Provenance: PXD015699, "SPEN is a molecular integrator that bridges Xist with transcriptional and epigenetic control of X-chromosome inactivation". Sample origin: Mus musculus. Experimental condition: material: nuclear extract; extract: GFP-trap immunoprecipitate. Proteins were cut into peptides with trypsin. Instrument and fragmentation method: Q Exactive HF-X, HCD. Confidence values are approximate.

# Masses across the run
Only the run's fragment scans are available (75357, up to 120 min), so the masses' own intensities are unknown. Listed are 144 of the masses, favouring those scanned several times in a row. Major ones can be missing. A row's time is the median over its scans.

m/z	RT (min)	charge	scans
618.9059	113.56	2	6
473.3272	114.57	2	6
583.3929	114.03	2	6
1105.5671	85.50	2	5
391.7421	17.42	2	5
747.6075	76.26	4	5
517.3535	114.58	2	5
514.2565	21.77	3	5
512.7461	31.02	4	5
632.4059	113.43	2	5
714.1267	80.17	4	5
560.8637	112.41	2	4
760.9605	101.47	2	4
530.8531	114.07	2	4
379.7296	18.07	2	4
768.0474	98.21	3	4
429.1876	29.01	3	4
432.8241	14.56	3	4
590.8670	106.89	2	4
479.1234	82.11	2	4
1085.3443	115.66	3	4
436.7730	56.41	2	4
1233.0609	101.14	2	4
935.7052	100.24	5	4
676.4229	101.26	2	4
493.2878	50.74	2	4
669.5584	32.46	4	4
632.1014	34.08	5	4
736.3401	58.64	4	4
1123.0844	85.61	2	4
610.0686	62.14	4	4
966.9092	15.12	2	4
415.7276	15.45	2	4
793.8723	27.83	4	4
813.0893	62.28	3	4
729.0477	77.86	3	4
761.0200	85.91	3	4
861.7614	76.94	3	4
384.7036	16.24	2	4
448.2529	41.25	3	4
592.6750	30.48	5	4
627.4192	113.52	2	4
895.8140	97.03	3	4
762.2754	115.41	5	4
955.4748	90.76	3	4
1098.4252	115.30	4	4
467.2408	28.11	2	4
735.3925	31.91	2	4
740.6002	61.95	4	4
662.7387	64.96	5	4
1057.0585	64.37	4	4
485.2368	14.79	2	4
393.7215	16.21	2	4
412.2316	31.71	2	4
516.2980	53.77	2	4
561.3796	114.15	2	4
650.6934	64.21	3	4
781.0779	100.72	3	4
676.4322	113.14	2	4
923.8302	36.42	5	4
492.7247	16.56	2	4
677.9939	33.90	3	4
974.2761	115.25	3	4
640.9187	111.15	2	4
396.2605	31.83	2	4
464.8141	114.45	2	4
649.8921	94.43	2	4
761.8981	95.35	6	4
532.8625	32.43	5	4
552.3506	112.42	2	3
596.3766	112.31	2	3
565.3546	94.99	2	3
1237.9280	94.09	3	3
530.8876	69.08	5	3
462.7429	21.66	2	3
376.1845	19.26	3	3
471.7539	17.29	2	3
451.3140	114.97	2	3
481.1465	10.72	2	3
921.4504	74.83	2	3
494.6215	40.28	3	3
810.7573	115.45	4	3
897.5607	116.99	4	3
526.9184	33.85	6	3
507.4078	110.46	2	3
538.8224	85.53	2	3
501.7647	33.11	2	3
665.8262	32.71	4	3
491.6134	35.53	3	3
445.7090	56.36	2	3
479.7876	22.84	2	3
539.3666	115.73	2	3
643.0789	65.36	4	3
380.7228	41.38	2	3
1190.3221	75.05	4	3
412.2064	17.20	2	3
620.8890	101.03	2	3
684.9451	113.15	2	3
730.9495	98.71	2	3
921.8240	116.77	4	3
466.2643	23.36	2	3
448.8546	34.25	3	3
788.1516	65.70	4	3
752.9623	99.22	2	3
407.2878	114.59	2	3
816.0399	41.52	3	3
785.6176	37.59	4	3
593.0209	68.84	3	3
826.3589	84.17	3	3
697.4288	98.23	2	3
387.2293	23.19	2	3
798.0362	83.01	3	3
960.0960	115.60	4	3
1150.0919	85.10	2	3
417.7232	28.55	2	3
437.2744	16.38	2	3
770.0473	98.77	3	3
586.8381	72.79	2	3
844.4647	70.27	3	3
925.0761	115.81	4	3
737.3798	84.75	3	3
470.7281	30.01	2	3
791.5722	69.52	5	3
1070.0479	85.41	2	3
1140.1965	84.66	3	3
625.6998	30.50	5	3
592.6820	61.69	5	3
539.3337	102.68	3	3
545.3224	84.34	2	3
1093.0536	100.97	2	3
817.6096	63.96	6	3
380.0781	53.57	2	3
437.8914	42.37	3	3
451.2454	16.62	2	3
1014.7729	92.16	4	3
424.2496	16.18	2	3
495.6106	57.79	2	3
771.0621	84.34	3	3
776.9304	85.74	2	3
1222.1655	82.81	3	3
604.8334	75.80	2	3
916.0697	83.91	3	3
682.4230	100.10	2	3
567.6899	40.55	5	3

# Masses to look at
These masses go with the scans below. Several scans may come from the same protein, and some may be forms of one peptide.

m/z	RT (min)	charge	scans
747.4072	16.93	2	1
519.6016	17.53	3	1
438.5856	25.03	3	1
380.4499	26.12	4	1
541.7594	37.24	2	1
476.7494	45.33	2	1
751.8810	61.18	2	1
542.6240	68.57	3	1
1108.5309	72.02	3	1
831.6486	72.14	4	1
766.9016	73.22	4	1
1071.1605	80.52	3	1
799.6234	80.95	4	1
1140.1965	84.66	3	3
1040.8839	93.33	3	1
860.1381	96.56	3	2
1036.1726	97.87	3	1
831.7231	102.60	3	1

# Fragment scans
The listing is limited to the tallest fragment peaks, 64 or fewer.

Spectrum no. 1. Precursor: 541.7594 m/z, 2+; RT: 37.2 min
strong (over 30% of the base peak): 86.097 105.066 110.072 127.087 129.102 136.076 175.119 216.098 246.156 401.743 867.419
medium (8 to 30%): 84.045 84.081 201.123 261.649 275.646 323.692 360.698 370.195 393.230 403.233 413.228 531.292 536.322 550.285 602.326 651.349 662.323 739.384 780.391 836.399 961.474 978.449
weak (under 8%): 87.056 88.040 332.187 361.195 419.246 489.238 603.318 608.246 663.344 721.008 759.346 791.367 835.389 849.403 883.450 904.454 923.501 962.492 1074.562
Leading candidate: SQSEDTFLR
Confidence in the match: 0.99
Fragment annotation: imm. E-H2O = 84.045 | imm. L/I = 86.097 | imm. D = 88.040 | y1 = 175.119 | b2 = 216.098 | y8-H2O(2+) = 489.238 | y4 = 536.322 | y5 = 651.349 | y6 = 780.391 | y7-H2O = 849.403 | y7 = 867.419 | y8-NH3 = 978.449

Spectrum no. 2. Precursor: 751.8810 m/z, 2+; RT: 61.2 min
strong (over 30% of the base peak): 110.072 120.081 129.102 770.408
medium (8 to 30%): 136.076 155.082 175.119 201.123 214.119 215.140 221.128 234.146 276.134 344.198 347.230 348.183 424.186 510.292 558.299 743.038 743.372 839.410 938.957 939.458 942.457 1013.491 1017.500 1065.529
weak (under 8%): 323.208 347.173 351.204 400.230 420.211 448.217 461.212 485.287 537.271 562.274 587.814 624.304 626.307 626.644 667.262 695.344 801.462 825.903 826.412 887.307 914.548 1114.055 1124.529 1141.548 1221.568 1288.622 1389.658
Leading candidate: LTFQAGDPYYISK
Confidence in the match: 0.99
Fragment annotation: imm. F = 120.081 | y1-H2O = 129.102 | imm. Y = 136.076 | internal-IS = 201.123 | b2 = 215.140 | y2 = 234.146 | internal-FQ = 276.134 | b3-H2O = 344.198 | internal-FQA = 347.173 | y3 = 347.230 | internal-PYY = 424.186 | internal-TFQA = 448.217 | y4 = 510.292 | internal-PYYI = 537.271 | y10-H2O(2+) = 562.274 | internal-PYYIS = 624.304 | y12(2+) = 695.344 | precursor-NH3(2+) = 743.372 | y6 = 770.408 | y8 = 942.457 | y9 = 1013.491 | y10-NH3 = 1124.529 | y10 = 1141.548 | y11 = 1288.622 | y12 = 1389.658

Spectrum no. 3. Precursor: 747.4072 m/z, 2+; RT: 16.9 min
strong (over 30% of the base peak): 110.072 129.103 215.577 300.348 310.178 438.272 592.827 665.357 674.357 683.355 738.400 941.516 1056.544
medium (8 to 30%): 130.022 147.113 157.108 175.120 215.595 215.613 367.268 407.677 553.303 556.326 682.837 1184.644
Leading candidate: unknown

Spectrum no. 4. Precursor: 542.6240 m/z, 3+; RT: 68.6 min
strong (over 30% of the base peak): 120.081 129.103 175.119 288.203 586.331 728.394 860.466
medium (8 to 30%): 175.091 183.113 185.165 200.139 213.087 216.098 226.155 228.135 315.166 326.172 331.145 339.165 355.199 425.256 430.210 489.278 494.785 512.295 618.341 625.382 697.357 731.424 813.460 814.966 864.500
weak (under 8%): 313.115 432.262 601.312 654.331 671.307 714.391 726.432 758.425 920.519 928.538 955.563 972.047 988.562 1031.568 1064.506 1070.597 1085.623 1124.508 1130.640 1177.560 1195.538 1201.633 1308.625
Leading candidate: PDLVMDVKPDLDLR
Confidence in the match: 0.99
Fragment annotation: y1 = 175.119 | b2 = 213.087 | y2 = 288.203 | b3 = 326.172 | y10(2+) = 601.312 | b6 = 671.307 | y6 = 728.394 | y8 = 955.563 | y10 = 1201.633

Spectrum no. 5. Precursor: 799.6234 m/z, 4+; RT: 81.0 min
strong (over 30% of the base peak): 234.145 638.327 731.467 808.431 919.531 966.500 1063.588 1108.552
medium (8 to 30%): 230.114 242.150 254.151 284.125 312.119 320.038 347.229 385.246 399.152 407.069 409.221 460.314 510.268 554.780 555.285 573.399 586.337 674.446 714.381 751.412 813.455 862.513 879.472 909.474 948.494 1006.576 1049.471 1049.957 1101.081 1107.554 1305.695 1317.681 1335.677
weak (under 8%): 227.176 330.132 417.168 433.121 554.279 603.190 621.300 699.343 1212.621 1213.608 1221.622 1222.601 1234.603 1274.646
Leading candidate: ESESCDCLQGFQLTHSLGGGT[Dehydrated]GSGMGTLLISK
Confidence in the match: 0.10
Competing matches: ESESCDCLQGFQLTHS[Dehydrated]LGGGTGSGMGTLLISK (prob. 0.10); ESESCDCLQGFQLT[Dehydrated]HSLGGGTGSGMGTLLISK (prob. 0.10); another sequence or form (prob. 0.70)
The peaks do not settle the modification site.
Fragment annotation, assuming the first: y2 = 234.145 | y3 = 347.229 | internal-GTLL = 385.246 | y4 = 460.314 | y5 = 573.399 | y6 = 674.446 | y7 = 731.467 | y8 = 862.513 | y9 = 919.531 | y11 = 1063.588 | y23(2+) = 1101.081 | y15 = 1317.681

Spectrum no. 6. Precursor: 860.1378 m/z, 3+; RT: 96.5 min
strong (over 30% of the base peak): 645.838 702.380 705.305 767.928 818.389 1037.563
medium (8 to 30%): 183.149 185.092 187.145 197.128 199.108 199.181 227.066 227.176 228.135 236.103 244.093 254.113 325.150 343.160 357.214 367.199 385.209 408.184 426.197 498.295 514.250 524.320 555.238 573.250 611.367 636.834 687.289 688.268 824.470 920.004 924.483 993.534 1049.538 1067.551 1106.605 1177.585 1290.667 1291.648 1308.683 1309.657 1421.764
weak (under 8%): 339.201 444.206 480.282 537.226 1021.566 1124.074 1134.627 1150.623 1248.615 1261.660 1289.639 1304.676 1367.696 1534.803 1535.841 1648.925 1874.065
Leading candidate: AALEEPKGQIPSSLLLLLPTGSTEN
Confidence in the match: 0.90
Fragment annotation: internal-PS = 185.092 | internal-PT = 199.108 | internal-LL-CO = 199.181 | internal-LL = 227.176 | y2-H2O = 244.093 | internal-QIP = 339.201 | internal-PTGS = 343.160 | a4 = 357.214 | b4-H2O = 367.199 | b4 = 385.209 | internal-PTGST = 444.206 | internal-PSSLL = 498.295 | b5 = 514.250 | internal-PKGQI = 524.320 | internal-PTGSTE = 573.250 | b13-H2O(2+) = 645.838 | y7-H2O = 687.289 | b14-H2O(2+) = 702.380 | y7 = 705.305 | b15(2+) = 767.928 | y8 = 818.389 | b16(2+) = 824.470 | b9 = 924.483 | b10 = 1037.563 | b13-H2O = 1290.667 | b13-NH3 = 1291.648 | b13 = 1308.683 | b14 = 1421.764

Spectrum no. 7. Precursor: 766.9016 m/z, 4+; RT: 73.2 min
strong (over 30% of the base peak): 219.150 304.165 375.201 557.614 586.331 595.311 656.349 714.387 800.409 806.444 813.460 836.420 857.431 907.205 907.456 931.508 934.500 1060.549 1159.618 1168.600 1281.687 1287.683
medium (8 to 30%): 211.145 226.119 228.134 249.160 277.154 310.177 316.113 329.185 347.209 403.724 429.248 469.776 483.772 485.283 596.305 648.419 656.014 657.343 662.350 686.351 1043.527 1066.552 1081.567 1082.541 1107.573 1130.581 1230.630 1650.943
Leading candidate: RGEGKPLEVFQYEHILSFGAPLANTYK
Confidence in the match: 0.90
Fragment annotation: internal-GAP = 226.119 | y2 = 310.177 | internal-VFQ = 375.201 | y7(2+) = 403.724 | b9(2+) = 483.772 | b14(3+) = 557.614 | b15(3+) = 595.311 | y5 = 596.305 | internal-PLEVFQ = 714.387 | y7 = 806.444 | y9 = 934.500 | y10 = 1081.567 | y11 = 1168.600 | y12 = 1281.687

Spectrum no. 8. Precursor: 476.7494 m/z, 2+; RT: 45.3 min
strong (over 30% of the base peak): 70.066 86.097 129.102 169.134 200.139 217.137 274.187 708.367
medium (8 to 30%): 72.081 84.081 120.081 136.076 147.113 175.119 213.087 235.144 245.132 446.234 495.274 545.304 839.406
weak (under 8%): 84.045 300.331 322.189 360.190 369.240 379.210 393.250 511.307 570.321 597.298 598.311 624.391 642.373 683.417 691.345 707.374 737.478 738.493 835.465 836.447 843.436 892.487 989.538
Leading candidate: IMYVGDVR
Confidence in the match: 0.99
Fragment annotation: imm. V = 72.081 | imm. L/I = 86.097 | imm. Y = 136.076 | y1 = 175.119 | a2 = 217.137 | b2 = 245.132 | y2 = 274.187 | y4 = 446.234 | y5 = 545.304 | y6-NH3 = 691.345 | y6 = 708.367 | y7 = 839.406
Apparently also in the isolation window: NLPDPGKAQDFVK, charge 3, m/z 476.92; its peaks: y1 = 147.113 | y3 = 393.250 | y6 = 707.374 | y7 = 835.465 | y8 = 892.487 | y9 = 989.538

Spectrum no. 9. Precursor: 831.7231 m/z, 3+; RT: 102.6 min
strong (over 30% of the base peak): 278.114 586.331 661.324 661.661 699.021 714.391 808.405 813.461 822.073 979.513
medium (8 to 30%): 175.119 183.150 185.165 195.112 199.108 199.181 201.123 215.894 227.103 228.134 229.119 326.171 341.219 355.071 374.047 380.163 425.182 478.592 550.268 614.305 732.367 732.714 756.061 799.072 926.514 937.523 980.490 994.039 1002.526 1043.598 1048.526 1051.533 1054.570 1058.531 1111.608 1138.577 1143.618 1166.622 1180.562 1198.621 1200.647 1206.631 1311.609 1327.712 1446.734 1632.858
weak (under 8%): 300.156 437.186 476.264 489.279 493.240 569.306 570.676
Leading candidate: LCYVALDFEQEMATAASSSSLEK
Confidence in the match: 0.90
Fragment annotation: b3 = 380.163 | y4 = 476.264 | b5 = 550.268 | y8 = 808.405 | y10 = 980.490 | y11 = 1051.533 | b11 = 1311.609

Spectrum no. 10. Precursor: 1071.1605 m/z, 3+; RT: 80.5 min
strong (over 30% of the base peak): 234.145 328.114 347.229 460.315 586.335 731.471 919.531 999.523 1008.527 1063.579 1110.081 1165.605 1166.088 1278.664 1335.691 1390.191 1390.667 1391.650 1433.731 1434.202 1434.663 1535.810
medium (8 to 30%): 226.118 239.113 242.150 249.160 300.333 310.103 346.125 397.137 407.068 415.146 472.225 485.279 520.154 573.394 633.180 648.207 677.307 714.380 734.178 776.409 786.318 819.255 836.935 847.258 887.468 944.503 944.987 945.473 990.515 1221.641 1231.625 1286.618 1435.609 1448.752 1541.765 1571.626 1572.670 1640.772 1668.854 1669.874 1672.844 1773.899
Leading candidate: no peptide assigned

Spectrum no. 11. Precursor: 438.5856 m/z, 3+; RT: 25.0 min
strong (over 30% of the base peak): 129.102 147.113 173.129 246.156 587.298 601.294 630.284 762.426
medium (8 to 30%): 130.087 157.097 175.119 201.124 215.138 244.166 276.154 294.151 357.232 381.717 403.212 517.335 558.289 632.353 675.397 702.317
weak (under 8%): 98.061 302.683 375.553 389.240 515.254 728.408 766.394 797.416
Leading candidate: VERTDPVKIEK
Confidence in the match: 0.99
Fragment annotation: y1-H2O = 129.102 | y1-NH3 = 130.087 | y1 = 147.113 | a2 = 201.124 | y2 = 276.154 | y6(2+) = 357.232 | y3 = 389.240 | y4 = 517.335 | b5 = 601.294 | b7 = 797.416

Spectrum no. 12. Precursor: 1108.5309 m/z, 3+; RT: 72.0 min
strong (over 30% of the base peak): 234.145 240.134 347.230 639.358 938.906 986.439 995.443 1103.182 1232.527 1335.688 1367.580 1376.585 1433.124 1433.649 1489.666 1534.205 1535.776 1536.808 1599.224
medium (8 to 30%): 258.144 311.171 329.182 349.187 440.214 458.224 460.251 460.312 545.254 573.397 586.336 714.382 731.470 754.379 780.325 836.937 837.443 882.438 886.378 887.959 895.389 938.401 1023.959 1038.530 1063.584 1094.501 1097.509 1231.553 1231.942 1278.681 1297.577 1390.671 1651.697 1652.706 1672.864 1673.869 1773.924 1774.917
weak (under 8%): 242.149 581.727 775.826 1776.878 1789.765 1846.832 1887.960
Leading candidate: KESE[Dehydrated]SCDCLQGFQLTHSLGGGTGSGMGTLLISK
Confidence in the match: 0.10
Competing matches: KESES[Dehydrated]CDCLQGFQLTHSLGGGTGSGMGTLLISK (prob. 0.10); KES[Dehydrated]ESCDCLQGFQLTHSLGGGTGSGMGTLLISK (prob. 0.10); KESESCD[Dehydrated]CLQGFQLTHSLGGGTGSGMGTLLISK (prob. 0.05); another sequence or form (prob. 0.65)
The peaks do not settle the modification site.
Fragment annotation, assuming the first: y2 = 234.145 | b2-H2O = 240.134 | b2 = 258.144 | y3 = 347.230 | y4 = 460.312 | y5 = 573.397 | b11(2+) = 581.727 | y7 = 731.470 | b14(2+) = 775.826 | y18(2+) = 836.937 | y18(2+) isotope = 837.443 | b16-NH3(2+) = 886.378 | b17(2+) = 938.401 | b17(2+) isotope = 938.906 | b18-NH3(2+) = 986.439 | y11 = 1063.584 | b25(2+) = 1231.553 | y14 = 1278.681 | y15 = 1335.688 | b28-NH3(2+) = 1367.580 | b15 = 1651.697 | b15 isotope = 1652.706 | y18 = 1672.864 | y18 isotope = 1673.869 | y19 = 1773.924 | y19 isotope = 1774.917

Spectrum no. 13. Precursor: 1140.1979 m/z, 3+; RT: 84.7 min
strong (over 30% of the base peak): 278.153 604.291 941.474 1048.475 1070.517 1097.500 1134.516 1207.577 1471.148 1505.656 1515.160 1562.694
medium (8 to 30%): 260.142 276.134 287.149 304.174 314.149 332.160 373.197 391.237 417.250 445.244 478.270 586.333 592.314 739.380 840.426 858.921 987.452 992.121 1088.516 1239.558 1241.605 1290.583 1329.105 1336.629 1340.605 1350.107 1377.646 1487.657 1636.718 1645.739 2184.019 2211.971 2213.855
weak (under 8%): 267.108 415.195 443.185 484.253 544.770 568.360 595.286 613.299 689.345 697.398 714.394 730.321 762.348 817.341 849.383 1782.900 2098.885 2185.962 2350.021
Leading candidate: FRCPEALFQPSFLGM[Oxidation]E[Dehydrated]SCGIHETTFNSIMK
Confidence in the match: 0.10
Competing matches: FRCPEALFQPS[Dehydrated]FLGM[Oxidation]ESCGIHETTFNSIMK (prob. 0.10); FRCPEALFQPSFLGM[Oxidation]ES[Dehydrated]CGIHETTFNSIMK (prob. 0.10); another sequence or form (prob. 0.70)
The peaks do not settle the modification site.
Fragment annotation, assuming the first: y2-H2O = 260.142 | internal-HE = 267.108 | internal-FQ = 276.134 | y2 = 278.153 | b2-NH3 = 287.149 | b2 = 304.174 | internal-PSF-H2O = 314.149 | internal-PSF = 332.160 | y3 = 391.237 | internal-PSFL = 445.244 | y4 = 478.270 | y5 = 592.314 | b10(2+) = 595.286 | y10(2+) = 604.291 | y12(2+) = 689.345 | y6 = 739.380 | y7 = 840.426 | y8 = 941.474 | y9 = 1070.517 | b20-H2O(2+) = 1097.500 | precursor-NH3(3+) = 1134.516 | y10 = 1207.577 | b22(2+) = 1239.558 | b24(2+) = 1340.605 | b26(2+) = 1471.148 | b27-H2O(2+) = 1505.656 | b28-NH3(2+) = 1562.694 | b29(2+) = 1636.718

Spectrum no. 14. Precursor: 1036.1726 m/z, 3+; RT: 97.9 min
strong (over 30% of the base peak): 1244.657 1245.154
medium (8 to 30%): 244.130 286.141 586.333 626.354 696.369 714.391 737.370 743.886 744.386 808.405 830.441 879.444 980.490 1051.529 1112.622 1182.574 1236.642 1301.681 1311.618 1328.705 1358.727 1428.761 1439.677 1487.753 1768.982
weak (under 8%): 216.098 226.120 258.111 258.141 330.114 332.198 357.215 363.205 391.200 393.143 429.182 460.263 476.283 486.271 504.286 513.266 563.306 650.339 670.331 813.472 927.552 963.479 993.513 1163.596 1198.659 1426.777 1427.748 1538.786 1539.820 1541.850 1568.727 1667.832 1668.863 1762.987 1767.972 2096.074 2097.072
Relative to scan 9, this peptide measures about 613.35 Da heavier. Recurring here: scan 9's y8, y10 and y11. Shifted by that mass: scan 9's b3 to 993.513 (b8 here).
Leading candidate: DIKEKLCYVALDFEQEMATAASSSSLEK
Confidence in the match: 0.98
Fragment annotation: internal-ATA-H2O = 226.120 | internal-ATA = 244.130 | b3 = 357.215 | y5 = 563.306 | y6 = 650.339 | b12(2+) = 696.369 | y7 = 737.370 | y8 = 808.405 | b7 = 830.441 | y9 = 879.444 | y10-NH3 = 963.479 | y10 = 980.490 | b8 = 993.513 | y11 = 1051.529 | y12 = 1182.574 | y13 = 1311.618 | y14 = 1439.677 | b13 = 1538.786 | y15 = 1568.727 | b14 = 1667.832

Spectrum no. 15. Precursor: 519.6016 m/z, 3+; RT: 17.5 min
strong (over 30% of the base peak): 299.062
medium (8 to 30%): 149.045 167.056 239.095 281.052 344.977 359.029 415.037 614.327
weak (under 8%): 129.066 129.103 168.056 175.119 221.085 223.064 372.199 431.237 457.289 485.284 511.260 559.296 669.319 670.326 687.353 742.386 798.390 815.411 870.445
Leading candidate: RQSLEQQQQQQR
Confidence in the match: 0.99
Fragment annotation: y1 = 175.119 | b3 = 372.199 | y3 = 431.237 | a4 = 457.289 | b4 = 485.284 | y4 = 559.296 | b5 = 614.327 | y5-NH3 = 670.326 | y5 = 687.353 | b6 = 742.386 | y6-NH3 = 798.390 | y6 = 815.411 | b7 = 870.445

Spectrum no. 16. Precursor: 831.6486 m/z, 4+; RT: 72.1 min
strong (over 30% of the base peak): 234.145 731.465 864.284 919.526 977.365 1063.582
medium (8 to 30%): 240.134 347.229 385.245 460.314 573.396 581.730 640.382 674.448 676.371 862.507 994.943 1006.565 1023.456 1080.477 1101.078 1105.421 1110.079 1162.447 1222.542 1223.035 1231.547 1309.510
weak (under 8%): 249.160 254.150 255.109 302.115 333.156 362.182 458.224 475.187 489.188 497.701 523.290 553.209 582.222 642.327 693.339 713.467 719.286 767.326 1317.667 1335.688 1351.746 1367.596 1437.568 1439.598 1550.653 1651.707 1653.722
Leading candidate: KE[Dehydrated]SESCDCLQGFQLTHSLGGGTGSGMGTLLISK
Confidence in the match: 0.35
Competing matches: KESE[Dehydrated]SCDCLQGFQLTHSLGGGTGSGMGTLLISK (prob. 0.15); KESES[Dehydrated]CDCLQGFQLTHSLGGGTGSGMGTLLISK (prob. 0.15); KES[Dehydrated]ESCDCLQGFQLTHSLGGGTGSGMGTLLISK (prob. 0.15); another sequence or form (prob. 0.20)
The peaks do not settle the modification site.
Fragment annotation, assuming the first: y2 = 234.145 | b2 = 240.134 | internal-QGF = 333.156 | y3 = 347.229 | internal-GTLL = 385.245 | y4 = 460.314 | b9(2+) = 489.188 | y11-H2O(2+) = 523.290 | b10(2+) = 553.209 | y5 = 573.396 | b11(2+) = 581.730 | y6 = 674.448 | b13(2+) = 719.286 | y7 = 731.465 | b14-NH3(2+) = 767.326 | y8 = 862.507 | b8 = 864.284 | y9 = 919.526 | b9 = 977.365 | b18(2+) = 994.943 | y10 = 1006.565 | b19(2+) = 1023.456 | y11 = 1063.582 | b21(2+) = 1080.477 | y23-H2O(2+) = 1101.078 | b10 = 1105.421 | y23(2+) = 1110.079 | b11 = 1162.447 | b25-H2O(2+) = 1222.542 | b25-NH3(2+) = 1223.035 | b25(2+) = 1231.547 | b12 = 1309.510 | y15-H2O = 1317.667 | y15 = 1335.688 | b28-NH3(2+) = 1367.596 | b13 = 1437.568 | b14 = 1550.653 | b15 = 1651.707

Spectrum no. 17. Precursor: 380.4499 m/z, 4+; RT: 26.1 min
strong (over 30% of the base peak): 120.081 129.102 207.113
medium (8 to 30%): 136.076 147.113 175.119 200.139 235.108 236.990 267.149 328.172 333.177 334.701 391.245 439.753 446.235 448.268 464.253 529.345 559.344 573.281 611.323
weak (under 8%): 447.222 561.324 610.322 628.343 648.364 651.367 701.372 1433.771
Leading candidate: SFTNSSNLTVHRR
Confidence in the match: 0.90
Fragment annotation: imm. F = 120.081 | y1 = 175.119 | a2 = 207.113 | b2 = 235.108 | y5(2+) = 334.701 | y6(2+) = 391.245 | y7-NH3(2+) = 439.753 | y7(2+) = 448.268 | y5-NH3 = 651.367

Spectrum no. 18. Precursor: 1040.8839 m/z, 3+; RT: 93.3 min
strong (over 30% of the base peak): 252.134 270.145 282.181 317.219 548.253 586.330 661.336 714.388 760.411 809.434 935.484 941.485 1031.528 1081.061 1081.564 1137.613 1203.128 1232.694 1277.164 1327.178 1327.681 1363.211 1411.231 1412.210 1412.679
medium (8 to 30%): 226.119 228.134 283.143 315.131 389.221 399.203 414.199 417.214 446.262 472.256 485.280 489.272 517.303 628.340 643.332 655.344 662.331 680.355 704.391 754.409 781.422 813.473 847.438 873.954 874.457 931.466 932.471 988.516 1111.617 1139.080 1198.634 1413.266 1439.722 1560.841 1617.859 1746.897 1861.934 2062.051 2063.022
Leading candidate: LSVPATFMLVSLDEGPGPPIKYQYAELGK
Confidence in the match: 0.99
Fragment annotation: internal-PGP = 252.134 | internal-PAT = 270.145 | b3-H2O = 282.181 | y3 = 317.219 | internal-PATF = 417.214 | y4 = 446.262 | y5 = 517.303 | internal-PATFM = 548.253 | internal-PATFML = 661.336 | y6 = 680.355 | y15(2+) = 809.434 | b8 = 847.438 | y16(2+) = 873.954 | y16(2+) isotope = 874.457 | y17(2+) = 931.466 | y19(2+) = 1031.528 | y20(2+) = 1081.061 | y9-H2O = 1081.564 | y21(2+) = 1137.613 | y22(2+) = 1203.128 | y24(2+) = 1327.178 | y24(2+) isotope = 1327.681 | y26(2+) = 1411.231 | y14 = 1560.841 | y15 = 1617.859 | y16 = 1746.897 | y17 = 1861.934 | y19 = 2062.051

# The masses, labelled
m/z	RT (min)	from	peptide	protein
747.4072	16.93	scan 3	not assigned	-
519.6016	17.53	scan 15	RQSLEQQQQQQR	Znf609
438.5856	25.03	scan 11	VERTDPVKIEK	Znf296
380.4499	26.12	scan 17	SFTNSSNLTVHRR	Znf296
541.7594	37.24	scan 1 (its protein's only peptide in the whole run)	SQSEDTFLR	Znf652 (rests on one peptide)
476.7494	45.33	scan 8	IMYVGDVR	Dnmt3a
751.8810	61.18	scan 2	LTFQAGDPYYISK	Dnmt3a
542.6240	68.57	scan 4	PDLVMDVKPDLDLR	Znf296
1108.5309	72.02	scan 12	KESE[Dehydrated]SCDCLQGFQLTHSLGGGTGSGMGTLLISK (only a guess)	Tubb2a (or a close relative), if the peptide is right
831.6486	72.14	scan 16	KE[Dehydrated]SESCDCLQGFQLTHSLGGGTGSGMGTLLISK (only a guess)	Tubb2a (or a close relative), if the peptide is right
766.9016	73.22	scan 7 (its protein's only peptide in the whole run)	RGEGKPLEVFQYEHILSFGAPLANTYK	Myo10 (rests on one peptide)
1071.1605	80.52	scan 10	not assigned	-
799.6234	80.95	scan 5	ESESCDCLQGFQLTHSLGGGT[Dehydrated]GSGMGTLLISK (only a guess)	Tubb2a (or a close relative), if the peptide is right
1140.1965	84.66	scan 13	FRCPEALFQPSFLGM[Oxidation]E[Dehydrated]SCGIHETTFNSIMK (only a guess)	Actg1 (or a close relative), if the peptide is right
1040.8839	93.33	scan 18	LSVPATFMLVSLDEGPGPPIKYQYAELGK	Usp9x
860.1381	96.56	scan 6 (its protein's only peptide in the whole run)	AALEEPKGQIPSSLLLLLPTGSTEN	Atxn2 (rests on one peptide)
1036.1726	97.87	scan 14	DIKEKLCYVALDFEQEMATAASSSSLEK	Actg1 (or a close relative)
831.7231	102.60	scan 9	LCYVALDFEQEMATAASSSSLEK	Actg1 (or a close relative)

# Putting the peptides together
- Scans 2 and 8: 2 peptides of DNA (cytosine-5)-methyltransferase 3A (Dnmt3a, O88508). These scans cover residues 184-196 and 677-684 of its 908 residues.
- Scans 4, 11 and 17: 3 peptides of Zinc finger protein 296 (Znf296, E9Q6W4). These scans cover residues 24-37, 339-349 and 368-380 of its 445 residues.
- Scans 9 and 14: 2 peptides of Actin, cytoplasmic 2 (Actg1, P63260). These scans cover residues 211-238 of its 375 residues. Each could also come from a close relative. Scan 13 may belong here too.